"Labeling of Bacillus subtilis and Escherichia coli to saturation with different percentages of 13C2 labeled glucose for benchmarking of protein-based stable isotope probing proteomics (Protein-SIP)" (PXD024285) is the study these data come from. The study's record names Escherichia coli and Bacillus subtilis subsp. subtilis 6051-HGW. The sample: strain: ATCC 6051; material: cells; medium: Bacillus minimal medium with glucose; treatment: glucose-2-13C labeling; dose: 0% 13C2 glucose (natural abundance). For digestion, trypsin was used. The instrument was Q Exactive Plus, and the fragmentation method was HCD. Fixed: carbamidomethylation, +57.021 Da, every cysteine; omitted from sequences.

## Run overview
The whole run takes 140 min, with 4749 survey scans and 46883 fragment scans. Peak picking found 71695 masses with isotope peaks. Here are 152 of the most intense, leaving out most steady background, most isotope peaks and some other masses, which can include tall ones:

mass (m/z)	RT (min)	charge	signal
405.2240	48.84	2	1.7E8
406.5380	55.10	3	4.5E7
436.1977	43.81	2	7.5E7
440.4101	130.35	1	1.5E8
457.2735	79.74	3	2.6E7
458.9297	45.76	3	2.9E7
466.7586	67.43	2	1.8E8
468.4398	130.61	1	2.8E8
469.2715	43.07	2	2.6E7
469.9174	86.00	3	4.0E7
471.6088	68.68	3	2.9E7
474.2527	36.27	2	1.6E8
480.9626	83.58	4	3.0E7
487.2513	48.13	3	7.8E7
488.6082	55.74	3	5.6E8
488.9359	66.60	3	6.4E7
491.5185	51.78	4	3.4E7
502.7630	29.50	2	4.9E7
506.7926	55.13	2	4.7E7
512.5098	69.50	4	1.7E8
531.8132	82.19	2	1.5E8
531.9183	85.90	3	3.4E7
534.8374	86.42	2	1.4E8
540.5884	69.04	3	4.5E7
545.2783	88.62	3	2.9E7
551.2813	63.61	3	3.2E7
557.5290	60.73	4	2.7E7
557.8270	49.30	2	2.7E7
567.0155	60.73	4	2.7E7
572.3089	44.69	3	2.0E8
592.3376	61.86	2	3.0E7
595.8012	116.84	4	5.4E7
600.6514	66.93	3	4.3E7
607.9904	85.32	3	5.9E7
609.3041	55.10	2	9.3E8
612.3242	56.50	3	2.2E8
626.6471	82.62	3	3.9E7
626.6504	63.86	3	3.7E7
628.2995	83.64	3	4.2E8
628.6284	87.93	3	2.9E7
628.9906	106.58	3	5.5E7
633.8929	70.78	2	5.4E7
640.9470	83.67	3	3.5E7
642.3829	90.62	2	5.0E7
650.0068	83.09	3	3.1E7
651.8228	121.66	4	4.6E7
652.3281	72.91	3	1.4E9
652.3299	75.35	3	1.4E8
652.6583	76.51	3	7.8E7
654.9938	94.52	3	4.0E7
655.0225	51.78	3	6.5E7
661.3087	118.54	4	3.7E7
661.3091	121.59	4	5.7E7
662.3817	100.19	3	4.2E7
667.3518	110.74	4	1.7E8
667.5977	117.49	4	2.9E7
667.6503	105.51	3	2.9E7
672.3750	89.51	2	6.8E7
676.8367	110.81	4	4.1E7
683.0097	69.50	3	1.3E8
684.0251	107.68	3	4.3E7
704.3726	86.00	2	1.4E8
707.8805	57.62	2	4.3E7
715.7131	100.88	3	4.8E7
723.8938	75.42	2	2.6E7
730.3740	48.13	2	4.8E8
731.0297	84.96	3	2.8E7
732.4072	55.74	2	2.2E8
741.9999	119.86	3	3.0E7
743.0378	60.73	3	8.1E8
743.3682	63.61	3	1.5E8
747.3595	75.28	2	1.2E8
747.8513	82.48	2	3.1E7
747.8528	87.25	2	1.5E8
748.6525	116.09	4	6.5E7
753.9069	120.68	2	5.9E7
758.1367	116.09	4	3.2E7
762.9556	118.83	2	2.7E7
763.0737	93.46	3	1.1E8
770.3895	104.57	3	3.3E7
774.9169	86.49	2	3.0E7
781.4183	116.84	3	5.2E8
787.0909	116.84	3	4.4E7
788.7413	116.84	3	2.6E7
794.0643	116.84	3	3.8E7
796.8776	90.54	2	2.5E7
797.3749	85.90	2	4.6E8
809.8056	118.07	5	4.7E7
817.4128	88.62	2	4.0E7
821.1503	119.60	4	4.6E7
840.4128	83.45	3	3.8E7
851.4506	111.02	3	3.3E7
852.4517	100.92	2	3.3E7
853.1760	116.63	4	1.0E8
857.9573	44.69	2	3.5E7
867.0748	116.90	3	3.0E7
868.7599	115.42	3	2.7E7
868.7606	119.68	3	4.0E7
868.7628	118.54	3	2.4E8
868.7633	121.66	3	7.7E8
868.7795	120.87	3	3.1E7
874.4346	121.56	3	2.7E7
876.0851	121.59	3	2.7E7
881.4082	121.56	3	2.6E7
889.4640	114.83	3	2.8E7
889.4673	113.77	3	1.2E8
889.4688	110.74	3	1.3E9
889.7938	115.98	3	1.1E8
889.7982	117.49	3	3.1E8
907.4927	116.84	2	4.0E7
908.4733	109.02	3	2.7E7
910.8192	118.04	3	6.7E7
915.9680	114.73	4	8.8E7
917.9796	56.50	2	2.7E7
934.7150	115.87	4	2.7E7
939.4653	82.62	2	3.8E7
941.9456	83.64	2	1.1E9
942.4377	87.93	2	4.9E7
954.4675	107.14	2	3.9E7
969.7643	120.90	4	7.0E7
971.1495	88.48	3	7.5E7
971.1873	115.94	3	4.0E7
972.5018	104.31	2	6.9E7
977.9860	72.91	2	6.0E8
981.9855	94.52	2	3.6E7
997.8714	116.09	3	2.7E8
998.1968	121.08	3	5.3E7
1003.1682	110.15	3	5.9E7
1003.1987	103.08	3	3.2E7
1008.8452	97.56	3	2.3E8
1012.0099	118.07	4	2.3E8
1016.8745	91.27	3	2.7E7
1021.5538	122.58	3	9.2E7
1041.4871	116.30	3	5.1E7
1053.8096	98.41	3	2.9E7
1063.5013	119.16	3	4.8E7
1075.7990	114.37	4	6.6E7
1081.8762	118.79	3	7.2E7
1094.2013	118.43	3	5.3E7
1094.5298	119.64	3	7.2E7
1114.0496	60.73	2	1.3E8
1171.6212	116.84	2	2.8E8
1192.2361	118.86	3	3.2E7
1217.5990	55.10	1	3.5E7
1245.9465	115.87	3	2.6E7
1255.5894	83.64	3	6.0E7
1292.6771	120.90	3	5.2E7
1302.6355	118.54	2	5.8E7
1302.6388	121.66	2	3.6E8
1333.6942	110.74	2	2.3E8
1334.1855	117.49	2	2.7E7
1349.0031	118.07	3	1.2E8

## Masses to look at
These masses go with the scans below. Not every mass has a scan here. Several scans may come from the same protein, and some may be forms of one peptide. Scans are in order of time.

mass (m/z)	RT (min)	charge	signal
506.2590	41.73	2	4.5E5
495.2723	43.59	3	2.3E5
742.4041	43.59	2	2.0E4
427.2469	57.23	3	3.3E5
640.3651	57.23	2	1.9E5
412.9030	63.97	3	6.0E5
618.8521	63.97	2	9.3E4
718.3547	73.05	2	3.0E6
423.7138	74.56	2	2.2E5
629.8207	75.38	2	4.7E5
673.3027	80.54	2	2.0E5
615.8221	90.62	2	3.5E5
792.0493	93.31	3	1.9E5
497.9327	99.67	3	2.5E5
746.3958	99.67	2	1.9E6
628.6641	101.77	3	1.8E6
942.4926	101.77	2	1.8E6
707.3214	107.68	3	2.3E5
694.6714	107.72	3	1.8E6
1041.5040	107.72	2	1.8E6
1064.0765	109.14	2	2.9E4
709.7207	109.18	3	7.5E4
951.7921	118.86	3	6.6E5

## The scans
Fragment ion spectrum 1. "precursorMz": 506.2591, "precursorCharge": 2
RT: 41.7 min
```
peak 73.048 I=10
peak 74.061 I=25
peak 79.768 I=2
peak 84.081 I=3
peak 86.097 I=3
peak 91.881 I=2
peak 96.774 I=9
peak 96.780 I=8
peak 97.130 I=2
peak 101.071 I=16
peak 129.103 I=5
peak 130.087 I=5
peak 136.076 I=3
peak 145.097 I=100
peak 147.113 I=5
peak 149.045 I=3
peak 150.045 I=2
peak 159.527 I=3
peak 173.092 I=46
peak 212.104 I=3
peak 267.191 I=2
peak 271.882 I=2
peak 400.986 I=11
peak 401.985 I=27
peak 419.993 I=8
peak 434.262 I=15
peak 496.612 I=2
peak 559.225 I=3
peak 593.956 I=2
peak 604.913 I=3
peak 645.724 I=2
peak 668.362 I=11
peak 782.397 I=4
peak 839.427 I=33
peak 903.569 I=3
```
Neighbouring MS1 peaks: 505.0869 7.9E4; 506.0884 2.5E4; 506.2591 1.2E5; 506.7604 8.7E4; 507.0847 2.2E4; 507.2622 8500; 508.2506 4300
Best match: TAGNYASSLK (very high)
What each peak is: 147.113 is y1, 434.262 is y4, 668.362 is y6, 782.397 is y7, 839.427 is y8, 173.092 is b2, 129.103 is y1-H2O, 130.087 is y1-NH3, 212.104 is b3-H2O, 74.061 is a1, 145.097 is a2, 84.081 is immonium K-NH3, 86.097 is immonium L/I, 136.076 is immonium Y

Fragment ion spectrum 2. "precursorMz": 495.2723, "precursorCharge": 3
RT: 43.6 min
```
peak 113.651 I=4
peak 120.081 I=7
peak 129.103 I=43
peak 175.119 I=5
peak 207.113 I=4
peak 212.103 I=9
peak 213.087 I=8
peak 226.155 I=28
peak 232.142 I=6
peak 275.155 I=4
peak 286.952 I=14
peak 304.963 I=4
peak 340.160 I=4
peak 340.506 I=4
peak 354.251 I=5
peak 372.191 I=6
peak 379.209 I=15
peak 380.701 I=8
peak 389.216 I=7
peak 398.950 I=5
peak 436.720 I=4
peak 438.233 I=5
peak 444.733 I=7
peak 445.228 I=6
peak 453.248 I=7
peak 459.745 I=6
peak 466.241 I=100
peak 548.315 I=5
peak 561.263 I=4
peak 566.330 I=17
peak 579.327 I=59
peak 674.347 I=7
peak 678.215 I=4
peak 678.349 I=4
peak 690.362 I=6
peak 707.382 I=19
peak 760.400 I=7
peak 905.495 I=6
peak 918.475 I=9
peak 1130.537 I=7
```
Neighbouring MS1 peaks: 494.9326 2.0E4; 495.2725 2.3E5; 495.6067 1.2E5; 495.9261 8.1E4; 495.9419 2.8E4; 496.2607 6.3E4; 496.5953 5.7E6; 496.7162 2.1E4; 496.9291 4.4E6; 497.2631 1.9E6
Best match: KPKPDPNQLSFGR (very high)
What each peak is: 175.119 is y1, 232.142 is y2, 379.209 is y3, 466.241 is y4, 579.327 is y5, 707.382 is y6, 918.475 is y8, 459.745 is y8^2, 678.349 is y12^2, 226.155 is b2, 354.251 is b3, 566.330 is b5, 389.216 is b7^2, 905.495 is b8, 453.248 is b8^2, 690.362 is y6-NH3, 548.315 is b5-H2O, 275.155 is b5-NH3^2, 760.400 is b7-NH3, 380.701 is b7-NH3^2, 444.733 is b8-NH3^2, 212.103 is internal PN, 213.087 is internal PD, 340.160 is internal PNQ, 438.233 is internal PKPD, 120.081 is immonium F

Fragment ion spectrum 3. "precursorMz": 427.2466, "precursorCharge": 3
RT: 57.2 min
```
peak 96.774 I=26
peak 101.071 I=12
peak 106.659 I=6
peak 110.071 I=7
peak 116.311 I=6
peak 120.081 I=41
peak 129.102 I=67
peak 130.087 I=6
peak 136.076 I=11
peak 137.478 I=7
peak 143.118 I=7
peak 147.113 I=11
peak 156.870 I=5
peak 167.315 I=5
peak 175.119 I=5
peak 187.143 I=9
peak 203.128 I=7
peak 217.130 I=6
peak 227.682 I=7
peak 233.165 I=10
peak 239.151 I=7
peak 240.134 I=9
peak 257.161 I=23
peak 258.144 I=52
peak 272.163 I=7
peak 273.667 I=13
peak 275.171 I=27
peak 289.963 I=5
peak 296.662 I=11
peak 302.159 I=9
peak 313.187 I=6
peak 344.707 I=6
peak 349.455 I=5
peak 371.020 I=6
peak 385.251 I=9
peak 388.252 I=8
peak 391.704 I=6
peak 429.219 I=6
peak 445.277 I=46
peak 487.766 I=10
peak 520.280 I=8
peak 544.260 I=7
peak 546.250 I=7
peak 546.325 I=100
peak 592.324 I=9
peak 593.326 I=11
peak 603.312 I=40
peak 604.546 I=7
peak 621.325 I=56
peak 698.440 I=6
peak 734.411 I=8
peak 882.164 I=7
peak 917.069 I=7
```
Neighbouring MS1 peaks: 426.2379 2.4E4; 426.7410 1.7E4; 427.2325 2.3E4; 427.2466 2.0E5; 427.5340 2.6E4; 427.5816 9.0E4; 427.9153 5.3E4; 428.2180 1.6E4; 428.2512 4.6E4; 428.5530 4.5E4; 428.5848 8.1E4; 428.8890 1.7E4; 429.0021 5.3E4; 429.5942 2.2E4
Best match: KLYDTITGIQK (very high)
What each peak is: 147.113 is y1, 275.171 is y2, 388.252 is y3, 445.277 is y4, 546.325 is y5, 273.667 is y5^2, 203.128 is b3^2, 520.280 is b4, 621.325 is b5, 734.411 is b6, 129.102 is y1-H2O, 130.087 is y1-NH3, 257.161 is y2-H2O, 258.144 is y2-NH3, 603.312 is b5-H2O, 302.159 is b5-H2O^2, 593.326 is a5, 272.163 is internal ITG, 101.071 is immonium Q, 136.076 is immonium Y

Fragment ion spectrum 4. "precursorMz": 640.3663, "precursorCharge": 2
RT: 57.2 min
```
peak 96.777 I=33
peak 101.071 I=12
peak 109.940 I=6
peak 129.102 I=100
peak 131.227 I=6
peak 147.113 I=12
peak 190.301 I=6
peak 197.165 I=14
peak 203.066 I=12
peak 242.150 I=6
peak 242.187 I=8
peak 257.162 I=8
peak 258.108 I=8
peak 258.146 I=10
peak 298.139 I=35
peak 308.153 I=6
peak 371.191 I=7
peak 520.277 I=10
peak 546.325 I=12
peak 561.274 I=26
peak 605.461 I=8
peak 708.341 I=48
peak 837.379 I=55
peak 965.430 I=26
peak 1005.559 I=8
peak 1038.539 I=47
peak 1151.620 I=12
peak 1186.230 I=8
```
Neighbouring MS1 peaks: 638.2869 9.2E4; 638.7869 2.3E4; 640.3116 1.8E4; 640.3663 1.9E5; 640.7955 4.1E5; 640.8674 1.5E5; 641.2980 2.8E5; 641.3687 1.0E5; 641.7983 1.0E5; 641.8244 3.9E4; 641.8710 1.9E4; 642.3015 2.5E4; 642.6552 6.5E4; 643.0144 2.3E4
The same neutral mass as scan 3, at another charge and at about the same time. Shared peaks include scan 3's b4, y1 and y5.
Best match: KLYDTITGIQK (very high)
What each peak is: 147.113 is y1, 546.325 is y5, 1038.539 is y9, 1151.620 is y10, 242.187 is b2, 520.277 is b4, 1005.559 is b9, 129.102 is y1-H2O, 257.162 is y2-H2O, 258.146 is y2-NH3, 101.071 is immonium Q

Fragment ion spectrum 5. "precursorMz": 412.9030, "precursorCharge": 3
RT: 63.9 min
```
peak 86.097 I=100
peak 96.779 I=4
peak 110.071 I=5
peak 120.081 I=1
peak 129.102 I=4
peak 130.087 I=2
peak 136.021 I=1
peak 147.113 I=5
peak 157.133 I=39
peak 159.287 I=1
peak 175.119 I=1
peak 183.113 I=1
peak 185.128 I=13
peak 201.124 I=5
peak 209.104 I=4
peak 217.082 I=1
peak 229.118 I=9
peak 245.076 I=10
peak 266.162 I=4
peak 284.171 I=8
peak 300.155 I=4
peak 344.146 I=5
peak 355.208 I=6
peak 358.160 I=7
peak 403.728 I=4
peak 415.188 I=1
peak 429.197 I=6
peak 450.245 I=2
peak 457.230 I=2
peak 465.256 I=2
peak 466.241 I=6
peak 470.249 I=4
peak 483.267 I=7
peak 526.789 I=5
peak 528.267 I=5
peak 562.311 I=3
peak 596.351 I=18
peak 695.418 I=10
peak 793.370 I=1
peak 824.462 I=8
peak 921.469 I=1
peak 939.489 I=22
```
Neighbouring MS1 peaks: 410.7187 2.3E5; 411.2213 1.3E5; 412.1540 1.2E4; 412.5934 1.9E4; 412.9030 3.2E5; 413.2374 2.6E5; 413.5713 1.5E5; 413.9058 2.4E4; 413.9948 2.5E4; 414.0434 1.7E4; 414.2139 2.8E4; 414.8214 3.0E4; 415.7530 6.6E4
Best match: IAIDEVIQAHK (very high)
What each peak is: 147.113 is y1, 284.171 is y2, 355.208 is y3, 483.267 is y4, 596.351 is y5, 695.418 is y6, 824.462 is y7, 939.489 is y8, 470.249 is y8^2, 526.789 is y9^2, 562.311 is y10^2, 185.128 is b2, 129.102 is y1-H2O, 130.087 is y1-NH3, 266.162 is y2-H2O, 465.256 is y4-H2O, 466.241 is y4-NH3, 403.728 is y7-H2O^2, 157.133 is a2, 201.124 is internal ID-CO, 209.104 is internal AH, 217.082 is internal DE-CO, 229.118 is internal ID, 245.076 is internal DE, 300.155 is internal AID, 344.146 is internal DEV, 358.160 is internal IDE, 429.197 is internal AIDE, 450.245 is internal IQAH, 457.230 is internal IDEV, 86.097 is immonium L/I, 110.071 is immonium H

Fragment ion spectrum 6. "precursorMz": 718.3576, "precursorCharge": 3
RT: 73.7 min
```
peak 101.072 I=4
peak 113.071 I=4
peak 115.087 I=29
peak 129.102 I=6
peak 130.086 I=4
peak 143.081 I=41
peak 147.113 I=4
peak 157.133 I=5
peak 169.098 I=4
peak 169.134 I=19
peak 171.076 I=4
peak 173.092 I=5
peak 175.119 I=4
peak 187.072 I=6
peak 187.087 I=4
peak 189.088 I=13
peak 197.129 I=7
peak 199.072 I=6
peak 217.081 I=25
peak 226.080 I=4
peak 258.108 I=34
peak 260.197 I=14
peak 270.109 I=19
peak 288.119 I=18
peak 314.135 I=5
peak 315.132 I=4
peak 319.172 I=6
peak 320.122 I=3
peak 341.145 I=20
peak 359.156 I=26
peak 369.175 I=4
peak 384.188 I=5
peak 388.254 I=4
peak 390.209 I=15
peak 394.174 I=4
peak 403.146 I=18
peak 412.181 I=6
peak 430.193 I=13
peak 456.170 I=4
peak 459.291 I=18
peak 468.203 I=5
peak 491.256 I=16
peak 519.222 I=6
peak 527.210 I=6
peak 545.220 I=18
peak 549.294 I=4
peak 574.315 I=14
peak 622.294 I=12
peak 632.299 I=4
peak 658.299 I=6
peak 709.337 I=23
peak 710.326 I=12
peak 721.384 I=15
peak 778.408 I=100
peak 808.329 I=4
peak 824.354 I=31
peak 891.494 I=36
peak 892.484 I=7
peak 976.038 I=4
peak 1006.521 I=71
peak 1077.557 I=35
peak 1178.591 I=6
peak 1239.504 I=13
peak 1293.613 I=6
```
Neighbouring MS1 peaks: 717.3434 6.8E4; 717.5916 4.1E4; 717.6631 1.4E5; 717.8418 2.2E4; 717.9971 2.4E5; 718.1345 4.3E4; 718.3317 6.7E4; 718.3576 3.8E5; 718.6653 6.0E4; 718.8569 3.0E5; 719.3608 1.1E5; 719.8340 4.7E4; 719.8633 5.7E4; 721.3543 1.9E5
Best match: DSVGAVVMGPYADLAEGM[Oxidation]KVK (high)
What each peak is: 147.113 is y1, 778.408 is y7, 891.494 is y8, 1006.521 is y9, 1077.557 is y10, 359.156 is b4, 430.193 is b5, 129.102 is y1-H2O, 130.086 is y1-NH3, 341.145 is b4-H2O, 412.181 is b5-H2O, 258.108 is internal AEG

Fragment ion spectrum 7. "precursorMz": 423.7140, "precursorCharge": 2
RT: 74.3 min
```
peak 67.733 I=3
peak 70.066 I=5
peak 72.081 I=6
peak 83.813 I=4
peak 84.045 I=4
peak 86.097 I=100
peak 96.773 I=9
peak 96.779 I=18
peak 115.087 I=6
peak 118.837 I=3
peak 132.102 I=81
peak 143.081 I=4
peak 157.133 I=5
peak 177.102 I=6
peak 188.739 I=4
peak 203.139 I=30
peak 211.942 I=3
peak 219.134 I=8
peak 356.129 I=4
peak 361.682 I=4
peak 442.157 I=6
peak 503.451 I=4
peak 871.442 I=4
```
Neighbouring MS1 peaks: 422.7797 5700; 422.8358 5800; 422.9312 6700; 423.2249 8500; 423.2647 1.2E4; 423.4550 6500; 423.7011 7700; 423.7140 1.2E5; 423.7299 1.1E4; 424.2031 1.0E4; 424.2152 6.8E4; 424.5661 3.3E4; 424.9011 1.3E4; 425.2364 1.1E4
Best match: unknown

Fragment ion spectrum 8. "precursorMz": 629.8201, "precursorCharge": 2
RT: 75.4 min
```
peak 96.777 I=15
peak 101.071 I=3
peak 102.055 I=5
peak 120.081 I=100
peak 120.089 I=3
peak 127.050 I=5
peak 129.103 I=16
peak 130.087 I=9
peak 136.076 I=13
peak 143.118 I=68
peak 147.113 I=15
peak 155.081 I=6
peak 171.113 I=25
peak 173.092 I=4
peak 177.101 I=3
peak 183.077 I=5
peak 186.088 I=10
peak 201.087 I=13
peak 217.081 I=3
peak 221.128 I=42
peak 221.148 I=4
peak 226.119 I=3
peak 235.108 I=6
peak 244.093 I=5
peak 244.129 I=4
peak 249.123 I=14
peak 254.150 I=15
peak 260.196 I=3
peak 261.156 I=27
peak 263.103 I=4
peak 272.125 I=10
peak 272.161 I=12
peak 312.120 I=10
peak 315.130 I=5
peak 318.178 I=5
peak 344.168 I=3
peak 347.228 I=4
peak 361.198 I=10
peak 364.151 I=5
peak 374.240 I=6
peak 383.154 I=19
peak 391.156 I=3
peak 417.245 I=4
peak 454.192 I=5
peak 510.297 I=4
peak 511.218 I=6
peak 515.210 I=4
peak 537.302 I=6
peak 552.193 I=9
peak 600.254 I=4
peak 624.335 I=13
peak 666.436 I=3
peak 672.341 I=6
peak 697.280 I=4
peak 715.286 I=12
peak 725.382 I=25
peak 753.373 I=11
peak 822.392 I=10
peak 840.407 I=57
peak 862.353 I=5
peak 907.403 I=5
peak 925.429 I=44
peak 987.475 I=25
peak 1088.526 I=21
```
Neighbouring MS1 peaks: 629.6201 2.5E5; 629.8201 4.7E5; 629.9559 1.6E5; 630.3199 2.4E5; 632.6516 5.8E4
Best match: GITFDTGGYSIK (very high)
What each peak is: 147.113 is y1, 260.196 is y2, 347.228 is y3, 510.297 is y4, 624.335 is y6, 725.382 is y7, 840.407 is y8, 987.475 is y9, 1088.526 is y10, 171.113 is b2, 272.161 is b3, 129.103 is y1-H2O, 130.087 is y1-NH3, 822.392 is y8-H2O, 254.150 is b3-H2O, 143.118 is a2, 217.081 is internal DT, 221.128 is internal TF-CO, 235.108 is internal FD-CO, 249.123 is internal TF, 263.103 is internal FD, 364.151 is internal TFD, 120.081 is immonium F, 136.076 is immonium Y
Likely co-fragmented peptide: EAEAAGADFVGDTDYINK [z=3] - 201.087 is b2, 261.156 is y2, 374.240 is y3, 537.302 is y4, 715.286 is b8, 753.373 is y6, 862.353 is b9, 925.429 is y8

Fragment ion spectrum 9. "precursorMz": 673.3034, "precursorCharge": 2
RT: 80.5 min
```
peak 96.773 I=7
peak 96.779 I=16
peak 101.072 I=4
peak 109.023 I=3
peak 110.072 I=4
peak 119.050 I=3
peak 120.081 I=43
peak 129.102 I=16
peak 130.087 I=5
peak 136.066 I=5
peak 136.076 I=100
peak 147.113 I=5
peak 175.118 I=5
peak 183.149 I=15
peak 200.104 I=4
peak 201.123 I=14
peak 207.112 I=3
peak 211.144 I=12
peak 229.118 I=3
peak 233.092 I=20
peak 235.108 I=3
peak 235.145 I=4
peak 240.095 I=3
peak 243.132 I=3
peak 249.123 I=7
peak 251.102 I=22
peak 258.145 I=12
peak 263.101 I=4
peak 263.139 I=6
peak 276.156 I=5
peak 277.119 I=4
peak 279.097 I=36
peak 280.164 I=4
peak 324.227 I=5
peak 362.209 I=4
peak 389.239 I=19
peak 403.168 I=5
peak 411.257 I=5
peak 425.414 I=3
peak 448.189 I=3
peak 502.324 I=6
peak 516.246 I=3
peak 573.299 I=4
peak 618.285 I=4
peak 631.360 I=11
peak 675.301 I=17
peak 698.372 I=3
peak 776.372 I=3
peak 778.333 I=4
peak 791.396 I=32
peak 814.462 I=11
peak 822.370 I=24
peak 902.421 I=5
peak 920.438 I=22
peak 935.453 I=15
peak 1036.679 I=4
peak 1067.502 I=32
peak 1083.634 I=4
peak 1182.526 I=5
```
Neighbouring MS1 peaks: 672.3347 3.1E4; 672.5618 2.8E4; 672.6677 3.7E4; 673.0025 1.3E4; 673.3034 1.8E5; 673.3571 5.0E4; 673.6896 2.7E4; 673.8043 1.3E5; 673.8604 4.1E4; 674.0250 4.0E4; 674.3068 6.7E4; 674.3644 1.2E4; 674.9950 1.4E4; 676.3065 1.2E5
Best match: YDFECEILEK (very high)
What each peak is: 147.113 is y1, 276.156 is y2, 389.239 is y3, 502.324 is y4, 631.360 is y5, 791.396 is y6, 920.438 is y7, 1067.502 is y8, 1182.526 is y9, 279.097 is b2, 129.102 is y1-H2O, 130.087 is y1-NH3, 258.145 is y2-H2O, 902.421 is y7-H2O, 251.102 is a2, 235.108 is internal DF-CO, 243.132 is internal EI, 249.123 is internal FE-CO, 263.101 is internal DF, 277.119 is internal FE, 516.246 is internal CEIL, 120.081 is immonium F, 136.076 is immonium Y

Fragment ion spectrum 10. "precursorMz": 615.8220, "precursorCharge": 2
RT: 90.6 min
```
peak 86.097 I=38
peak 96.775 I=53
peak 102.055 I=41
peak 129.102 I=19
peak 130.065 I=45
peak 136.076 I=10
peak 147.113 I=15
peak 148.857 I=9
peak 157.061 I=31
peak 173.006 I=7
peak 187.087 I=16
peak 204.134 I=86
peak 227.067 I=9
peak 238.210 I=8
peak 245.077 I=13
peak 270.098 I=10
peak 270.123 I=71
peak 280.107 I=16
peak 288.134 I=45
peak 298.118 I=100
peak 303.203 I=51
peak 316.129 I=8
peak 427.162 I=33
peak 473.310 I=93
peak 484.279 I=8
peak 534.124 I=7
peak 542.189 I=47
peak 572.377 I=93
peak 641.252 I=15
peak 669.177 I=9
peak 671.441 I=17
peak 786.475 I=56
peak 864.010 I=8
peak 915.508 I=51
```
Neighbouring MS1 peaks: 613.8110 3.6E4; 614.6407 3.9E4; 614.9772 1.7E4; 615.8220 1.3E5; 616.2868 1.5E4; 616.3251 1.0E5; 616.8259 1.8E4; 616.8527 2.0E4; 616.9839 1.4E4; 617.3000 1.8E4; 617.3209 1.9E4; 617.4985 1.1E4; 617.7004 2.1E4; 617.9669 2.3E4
Best match: EWEDVVGLVGK (very high)
What each peak is: 147.113 is y1, 204.134 is y2, 303.203 is y3, 473.310 is y5, 572.377 is y6, 671.441 is y7, 786.475 is y8, 915.508 is y9, 316.129 is b2, 129.102 is y1-H2O, 298.118 is b2-H2O, 427.162 is b3-H2O, 542.189 is b4-H2O, 641.252 is b5-H2O, 102.055 is a1, 288.134 is a2, 227.067 is internal ED-H2O, 245.077 is internal ED, 86.097 is immonium L/I

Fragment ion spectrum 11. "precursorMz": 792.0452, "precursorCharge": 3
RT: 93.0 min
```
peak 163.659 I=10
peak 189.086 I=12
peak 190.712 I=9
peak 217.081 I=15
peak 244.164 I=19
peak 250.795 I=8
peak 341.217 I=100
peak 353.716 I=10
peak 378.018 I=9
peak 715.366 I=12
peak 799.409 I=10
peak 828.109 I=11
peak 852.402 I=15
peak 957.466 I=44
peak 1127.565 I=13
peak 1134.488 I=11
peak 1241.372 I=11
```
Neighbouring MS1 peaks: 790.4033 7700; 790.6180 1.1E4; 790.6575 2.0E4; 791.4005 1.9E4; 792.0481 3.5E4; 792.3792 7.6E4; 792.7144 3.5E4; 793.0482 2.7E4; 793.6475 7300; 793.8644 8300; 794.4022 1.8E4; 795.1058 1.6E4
Best match: SEMEELGMGGILAVNQGSTEPPK (high)
What each peak is: 244.164 is y2, 341.217 is y3, 715.366 is y7, 957.466 is y9, 1127.565 is y11, 217.081 is b2, 1134.488 is b11, 189.086 is a2

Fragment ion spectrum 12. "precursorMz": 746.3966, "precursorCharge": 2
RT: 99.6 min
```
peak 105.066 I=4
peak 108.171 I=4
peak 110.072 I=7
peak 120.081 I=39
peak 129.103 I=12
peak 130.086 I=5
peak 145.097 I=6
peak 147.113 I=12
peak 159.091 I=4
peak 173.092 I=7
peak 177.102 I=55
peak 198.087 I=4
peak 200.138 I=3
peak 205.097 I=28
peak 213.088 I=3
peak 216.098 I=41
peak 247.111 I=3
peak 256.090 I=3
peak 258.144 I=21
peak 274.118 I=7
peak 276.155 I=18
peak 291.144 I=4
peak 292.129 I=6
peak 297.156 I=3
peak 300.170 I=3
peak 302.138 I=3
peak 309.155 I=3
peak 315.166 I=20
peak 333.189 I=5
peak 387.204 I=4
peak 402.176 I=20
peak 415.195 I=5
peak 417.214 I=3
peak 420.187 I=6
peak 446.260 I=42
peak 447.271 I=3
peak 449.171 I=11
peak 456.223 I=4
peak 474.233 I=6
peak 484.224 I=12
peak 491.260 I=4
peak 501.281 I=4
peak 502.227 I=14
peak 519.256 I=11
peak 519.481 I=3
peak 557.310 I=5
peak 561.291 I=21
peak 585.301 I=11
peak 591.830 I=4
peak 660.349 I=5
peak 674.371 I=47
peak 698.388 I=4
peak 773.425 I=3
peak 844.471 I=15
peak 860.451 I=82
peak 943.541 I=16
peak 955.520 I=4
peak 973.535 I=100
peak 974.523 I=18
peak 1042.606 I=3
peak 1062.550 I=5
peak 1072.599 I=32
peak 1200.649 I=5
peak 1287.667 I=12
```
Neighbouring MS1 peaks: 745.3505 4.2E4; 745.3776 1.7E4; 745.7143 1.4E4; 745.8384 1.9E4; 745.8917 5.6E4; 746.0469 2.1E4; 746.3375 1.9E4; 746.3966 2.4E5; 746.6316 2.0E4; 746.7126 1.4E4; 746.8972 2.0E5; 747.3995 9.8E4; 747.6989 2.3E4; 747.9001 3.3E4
Best match: GFSQVLWLDGIEK (very high)
What each peak is: 147.113 is y1, 276.155 is y2, 446.260 is y4, 561.291 is y5, 674.371 is y6, 860.451 is y7, 973.535 is y8, 1072.599 is y9, 205.097 is b2, 292.129 is b3, 420.187 is b4, 519.256 is b5, 129.103 is y1-H2O, 130.086 is y1-NH3, 258.144 is y2-H2O, 955.520 is y8-H2O, 591.830 is y10-H2O^2, 274.118 is b3-H2O, 402.176 is b4-H2O, 502.227 is b5-NH3, 177.102 is a2, 491.260 is a5, 198.087 is internal SQ-H2O, 216.098 is internal SQ, 297.156 is internal SQV-H2O, 300.170 is internal LW, 315.166 is internal SQV, 415.195 is internal WLD, 120.081 is immonium F, 159.091 is immonium W

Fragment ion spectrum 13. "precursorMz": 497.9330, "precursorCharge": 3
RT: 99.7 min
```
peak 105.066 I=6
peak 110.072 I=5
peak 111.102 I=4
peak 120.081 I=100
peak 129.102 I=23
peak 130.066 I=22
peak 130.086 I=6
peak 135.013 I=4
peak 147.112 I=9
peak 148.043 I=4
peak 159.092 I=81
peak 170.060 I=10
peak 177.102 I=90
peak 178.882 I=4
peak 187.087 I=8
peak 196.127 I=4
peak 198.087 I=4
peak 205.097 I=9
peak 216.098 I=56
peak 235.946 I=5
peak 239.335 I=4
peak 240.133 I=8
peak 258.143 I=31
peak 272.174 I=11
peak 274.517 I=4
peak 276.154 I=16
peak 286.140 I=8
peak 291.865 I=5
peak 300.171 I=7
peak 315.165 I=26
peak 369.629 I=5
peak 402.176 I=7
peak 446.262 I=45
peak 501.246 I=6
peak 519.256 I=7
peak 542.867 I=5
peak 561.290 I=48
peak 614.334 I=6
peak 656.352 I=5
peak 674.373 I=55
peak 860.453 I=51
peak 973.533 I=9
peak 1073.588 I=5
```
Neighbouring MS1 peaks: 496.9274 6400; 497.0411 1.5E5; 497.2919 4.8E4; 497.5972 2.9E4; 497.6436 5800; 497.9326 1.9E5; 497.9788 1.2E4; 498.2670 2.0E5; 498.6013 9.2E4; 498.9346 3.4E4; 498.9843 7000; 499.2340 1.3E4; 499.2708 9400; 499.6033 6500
The same neutral mass as scan 12, in a different charge state and at about the same time. Shared peaks include that scan's b5, y1, y2, y4, y5, y6, y7 and y8.
Best match: GFSQVLWLDGIEK (very high)
What each peak is: 147.112 is y1, 276.154 is y2, 446.262 is y4, 561.290 is y5, 674.373 is y6, 860.453 is y7, 973.533 is y8, 205.097 is b2, 519.256 is b5, 129.102 is y1-H2O, 130.086 is y1-NH3, 258.143 is y2-H2O, 187.087 is b2-H2O, 402.176 is b4-H2O, 501.246 is b5-H2O, 614.334 is b6-H2O, 177.102 is a2, 198.087 is internal SQ-H2O, 216.098 is internal SQ, 272.174 is internal LW-CO, 286.140 is internal LDG, 300.171 is internal LW, 315.165 is internal SQV, 120.081 is immonium F, 159.092 is immonium W

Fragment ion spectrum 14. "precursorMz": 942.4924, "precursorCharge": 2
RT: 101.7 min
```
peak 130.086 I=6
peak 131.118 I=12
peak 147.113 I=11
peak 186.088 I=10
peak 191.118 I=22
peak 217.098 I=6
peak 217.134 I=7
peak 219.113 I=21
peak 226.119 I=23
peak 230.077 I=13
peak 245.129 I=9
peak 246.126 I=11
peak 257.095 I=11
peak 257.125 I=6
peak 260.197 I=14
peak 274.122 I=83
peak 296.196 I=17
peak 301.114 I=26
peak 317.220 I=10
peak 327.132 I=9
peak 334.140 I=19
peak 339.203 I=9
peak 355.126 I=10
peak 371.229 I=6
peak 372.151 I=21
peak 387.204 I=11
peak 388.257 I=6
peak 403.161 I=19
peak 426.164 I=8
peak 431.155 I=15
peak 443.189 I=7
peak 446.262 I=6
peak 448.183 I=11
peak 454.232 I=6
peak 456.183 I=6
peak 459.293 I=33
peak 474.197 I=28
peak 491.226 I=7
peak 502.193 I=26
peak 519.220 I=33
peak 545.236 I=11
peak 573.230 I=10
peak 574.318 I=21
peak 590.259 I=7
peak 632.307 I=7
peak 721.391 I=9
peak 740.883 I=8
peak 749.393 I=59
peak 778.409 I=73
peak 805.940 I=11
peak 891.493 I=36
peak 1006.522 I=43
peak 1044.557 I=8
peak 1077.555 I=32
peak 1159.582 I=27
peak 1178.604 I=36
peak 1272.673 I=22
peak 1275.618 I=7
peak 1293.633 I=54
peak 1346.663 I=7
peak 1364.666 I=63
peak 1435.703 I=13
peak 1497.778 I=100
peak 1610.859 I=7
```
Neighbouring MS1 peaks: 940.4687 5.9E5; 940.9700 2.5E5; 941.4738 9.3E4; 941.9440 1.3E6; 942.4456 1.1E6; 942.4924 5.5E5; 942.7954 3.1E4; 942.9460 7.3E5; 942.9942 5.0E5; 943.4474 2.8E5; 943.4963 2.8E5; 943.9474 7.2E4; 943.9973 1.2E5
Best match: LCIPQIDEEQVLEGLK (very high)
What each peak is: 147.113 is y1, 260.197 is y2, 317.220 is y3, 446.262 is y4, 1044.557 is y9, 1159.582 is y10, 1272.673 is y11, 1497.778 is y13, 749.393 is y13^2, 1610.859 is y14, 805.940 is y14^2, 274.122 is b2, 387.204 is b3, 130.086 is y1-NH3, 740.883 is y13-NH3^2, 246.126 is a2, 339.203 is internal IPQ, 454.232 is internal PQID
Likely co-fragmented peptide: FADNAADTADIGFDAQLK [z=2] - 219.113 is b2, 334.140 is b3, 388.257 is y3, 448.183 is b4, 459.293 is y4, 519.220 is b5, 574.318 is y5, 590.259 is b6, 721.391 is y6, 778.409 is y7, 891.493 is y8, 1006.522 is y9, 1077.555 is y10, 1178.604 is y11, 1293.633 is y12, 1364.666 is y13, 1435.703 is y14

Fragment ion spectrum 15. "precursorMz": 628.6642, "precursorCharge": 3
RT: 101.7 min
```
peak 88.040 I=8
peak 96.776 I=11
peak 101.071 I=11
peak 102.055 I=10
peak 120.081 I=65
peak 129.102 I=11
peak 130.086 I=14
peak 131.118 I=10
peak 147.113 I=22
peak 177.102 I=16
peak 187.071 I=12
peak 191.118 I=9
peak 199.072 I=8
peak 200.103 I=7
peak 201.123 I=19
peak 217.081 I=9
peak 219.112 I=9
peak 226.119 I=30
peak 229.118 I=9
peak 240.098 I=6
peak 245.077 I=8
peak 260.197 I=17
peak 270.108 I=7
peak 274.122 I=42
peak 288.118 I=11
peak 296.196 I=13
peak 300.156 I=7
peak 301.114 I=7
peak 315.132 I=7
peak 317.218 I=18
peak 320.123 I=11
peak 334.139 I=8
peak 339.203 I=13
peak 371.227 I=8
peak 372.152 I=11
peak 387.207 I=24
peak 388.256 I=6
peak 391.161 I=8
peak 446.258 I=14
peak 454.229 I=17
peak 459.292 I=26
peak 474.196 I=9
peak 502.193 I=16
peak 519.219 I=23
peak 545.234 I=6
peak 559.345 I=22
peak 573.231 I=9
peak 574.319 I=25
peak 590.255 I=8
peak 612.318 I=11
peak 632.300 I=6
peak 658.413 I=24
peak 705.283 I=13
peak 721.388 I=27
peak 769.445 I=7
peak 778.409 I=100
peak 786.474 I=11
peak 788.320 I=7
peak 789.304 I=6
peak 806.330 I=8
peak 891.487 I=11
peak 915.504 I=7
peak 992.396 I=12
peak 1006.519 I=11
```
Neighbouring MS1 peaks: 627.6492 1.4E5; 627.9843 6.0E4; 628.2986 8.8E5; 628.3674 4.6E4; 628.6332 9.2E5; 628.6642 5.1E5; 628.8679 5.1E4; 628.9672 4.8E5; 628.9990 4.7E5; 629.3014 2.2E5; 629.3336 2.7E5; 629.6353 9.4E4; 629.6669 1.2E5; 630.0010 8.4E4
Same neutral mass as scan 14, at another charge and at about the same time. Recurring here: that scan's b2, b3, y1, y2, y3 and y4.
Best match: LCIPQIDEEQVLEGLK (very high)
What each peak is: 147.113 is y1, 260.197 is y2, 317.218 is y3, 446.258 is y4, 559.345 is y5, 658.413 is y6, 786.474 is y7, 274.122 is b2, 387.207 is b3, 612.318 is b5, 129.102 is y1-H2O, 130.086 is y1-NH3, 769.445 is y7-NH3, 300.156 is internal LEG, 339.203 is internal IPQ, 454.229 is internal PQID, 88.040 is immonium D, 101.071 is immonium Q, 102.055 is immonium E
Likely co-fragmented peptide: FADNAADTADIGFDAQLK [z=3] - 219.112 is b2, 334.139 is b3, 388.256 is y3, 459.292 is y4, 519.219 is b5, 574.319 is y5, 590.255 is b6, 705.283 is b7, 721.388 is y6, 778.409 is y7, 806.330 is b8, 891.487 is y8, 992.396 is b10, 1006.519 is y9

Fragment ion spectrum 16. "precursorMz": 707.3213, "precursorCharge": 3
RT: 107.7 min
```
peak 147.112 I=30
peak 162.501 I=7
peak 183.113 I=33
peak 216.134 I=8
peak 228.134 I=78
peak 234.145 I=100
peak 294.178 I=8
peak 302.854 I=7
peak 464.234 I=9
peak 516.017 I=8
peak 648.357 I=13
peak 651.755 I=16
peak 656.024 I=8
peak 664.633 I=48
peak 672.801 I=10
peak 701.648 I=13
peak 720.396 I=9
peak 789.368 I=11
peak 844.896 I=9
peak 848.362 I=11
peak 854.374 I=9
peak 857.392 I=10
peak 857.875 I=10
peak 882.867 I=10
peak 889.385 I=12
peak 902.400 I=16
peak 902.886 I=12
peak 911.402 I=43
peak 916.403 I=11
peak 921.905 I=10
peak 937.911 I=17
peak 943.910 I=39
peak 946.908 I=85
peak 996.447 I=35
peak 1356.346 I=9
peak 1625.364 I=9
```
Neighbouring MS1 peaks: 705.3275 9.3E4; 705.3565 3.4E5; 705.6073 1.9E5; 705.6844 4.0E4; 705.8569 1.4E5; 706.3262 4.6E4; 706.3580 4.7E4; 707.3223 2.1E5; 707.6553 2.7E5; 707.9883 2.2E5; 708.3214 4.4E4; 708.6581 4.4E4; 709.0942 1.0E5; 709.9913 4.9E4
Best match: GAVADEFGWTTEVAALTESK, carrying a calcium ion in place of two protons (+37.947 Da) at an undetermined site (low)
What each peak is: 147.112 is y1, 234.145 is y2, 464.234 is y4, 648.357 is y6, 789.368 is y14^2, 911.402 is y16^2, 946.908 is y17^2, 996.447 is y18^2, 664.633 is y18^3, 228.134 is b3, 216.134 is y2-H2O, 902.886 is y16-NH3^2, 937.911 is y17-H2O^2, 701.648 is precursor-NH3^3

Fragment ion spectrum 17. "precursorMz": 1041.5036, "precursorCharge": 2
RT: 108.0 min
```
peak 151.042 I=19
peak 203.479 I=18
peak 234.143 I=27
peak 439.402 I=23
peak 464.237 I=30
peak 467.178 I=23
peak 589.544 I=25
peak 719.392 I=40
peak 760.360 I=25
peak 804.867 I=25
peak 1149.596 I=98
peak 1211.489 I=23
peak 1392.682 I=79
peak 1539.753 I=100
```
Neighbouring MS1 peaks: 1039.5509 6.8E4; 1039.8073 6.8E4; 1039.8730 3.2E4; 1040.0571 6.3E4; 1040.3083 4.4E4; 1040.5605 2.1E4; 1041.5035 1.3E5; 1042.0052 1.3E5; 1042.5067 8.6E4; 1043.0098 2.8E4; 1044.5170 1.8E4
Best match: GAVADEFGWTTEVAALTESK (high)
What each peak is: 234.143 is y2, 464.237 is y4, 719.392 is y7, 1149.596 is y11, 1392.682 is y13, 1539.753 is y14

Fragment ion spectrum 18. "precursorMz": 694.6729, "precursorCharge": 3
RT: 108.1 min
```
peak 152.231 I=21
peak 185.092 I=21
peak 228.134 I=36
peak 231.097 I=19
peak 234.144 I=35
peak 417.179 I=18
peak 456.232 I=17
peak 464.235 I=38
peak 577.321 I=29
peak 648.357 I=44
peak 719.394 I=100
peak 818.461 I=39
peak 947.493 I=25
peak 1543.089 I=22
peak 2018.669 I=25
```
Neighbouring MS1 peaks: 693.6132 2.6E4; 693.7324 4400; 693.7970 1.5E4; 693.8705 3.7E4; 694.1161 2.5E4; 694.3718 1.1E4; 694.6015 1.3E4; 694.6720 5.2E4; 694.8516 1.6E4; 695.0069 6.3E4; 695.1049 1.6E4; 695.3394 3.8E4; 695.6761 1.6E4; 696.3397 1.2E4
Same neutral mass as scan 17, at another charge and at about the same time. The peaks in common include that scan's y2, y4 and y7.
Best match: GAVADEFGWTTEVAALTESK (high)
What each peak is: 234.144 is y2, 464.235 is y4, 577.321 is y5, 648.357 is y6, 719.394 is y7, 818.461 is y8, 228.134 is b3, 231.097 is internal TE

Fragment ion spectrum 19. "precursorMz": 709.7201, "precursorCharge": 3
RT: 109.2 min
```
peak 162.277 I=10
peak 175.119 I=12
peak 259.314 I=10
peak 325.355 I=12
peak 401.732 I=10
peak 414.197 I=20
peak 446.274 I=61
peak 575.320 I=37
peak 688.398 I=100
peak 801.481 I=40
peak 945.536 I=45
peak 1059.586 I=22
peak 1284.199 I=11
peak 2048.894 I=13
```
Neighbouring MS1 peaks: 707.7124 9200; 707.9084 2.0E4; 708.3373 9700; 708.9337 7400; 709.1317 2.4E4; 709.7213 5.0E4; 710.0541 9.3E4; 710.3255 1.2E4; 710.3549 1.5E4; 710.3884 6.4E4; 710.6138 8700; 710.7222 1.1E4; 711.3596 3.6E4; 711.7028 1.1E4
Best match: INGEIVTPMLNGSILEGITR (high)
What each peak is: 175.119 is y1, 446.274 is y4, 575.320 is y5, 688.398 is y6, 801.481 is y7, 945.536 is y9, 1059.586 is y10, 414.197 is b4

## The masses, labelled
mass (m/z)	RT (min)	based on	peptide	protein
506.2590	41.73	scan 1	TAGNYASSLK	ilvK
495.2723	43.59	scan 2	KPKPDPNQLSFGR	ilvK
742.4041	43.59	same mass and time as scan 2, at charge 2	KPKPDPNQLSFGR	ilvK
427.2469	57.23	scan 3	KLYDTITGIQK	ilvK
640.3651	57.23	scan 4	KLYDTITGIQK	ilvK
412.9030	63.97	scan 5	IAIDEVIQAHK	ilvK
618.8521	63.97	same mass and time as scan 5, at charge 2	IAIDEVIQAHK	ilvK
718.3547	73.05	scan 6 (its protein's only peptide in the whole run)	DSVGAVVMGPYADLAEGM[Oxidation]KVK	atpA (rests on one peptide)
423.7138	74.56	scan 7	unknown	-
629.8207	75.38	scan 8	GITFDTGGYSIK	pepA
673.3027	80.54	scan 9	YDFECEILEK	pepA
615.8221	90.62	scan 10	EWEDVVGLVGK	pepA
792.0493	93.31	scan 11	SEMEELGMGGILAVNQGSTEPPK	pepA
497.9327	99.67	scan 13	GFSQVLWLDGIEK	ilvK
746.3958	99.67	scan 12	GFSQVLWLDGIEK	ilvK
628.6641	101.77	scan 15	LCIPQIDEEQVLEGLK	ilvK
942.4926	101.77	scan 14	LCIPQIDEEQVLEGLK	ilvK
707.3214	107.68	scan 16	GAVADEFGWTTEVAALTESK and a calcium ion in place of two protons (+37.947 Da), position not fixed by the fragments (only a guess)	ilvK, if the peptide is right
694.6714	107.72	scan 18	GAVADEFGWTTEVAALTESK	ilvK
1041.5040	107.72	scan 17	GAVADEFGWTTEVAALTESK	ilvK
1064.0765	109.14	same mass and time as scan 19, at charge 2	INGEIVTPMLNGSILEGITR	ilvK
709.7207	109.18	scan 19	INGEIVTPMLNGSILEGITR	ilvK
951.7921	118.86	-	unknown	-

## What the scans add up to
- Scans 1, 2, 3, 4, 5, 12, 13, 14, 15, 17, 18 and 19: 8 peptides of Branched-chain-amino-acid aminotransferase 2 (ilvK, P39576). These scans cover residues 15-27, 103-118, 198-207, 216-228, 243-262, 281-291 and 333-363 of its 363 residues. Scan 16 may belong here too.
- Scans 8, 9, 10 and 11: 4 peptides of Probable cytosol aminopeptidase (pepA, O32106). These scans cover residues 208-240 and 251-273 of its 500 residues.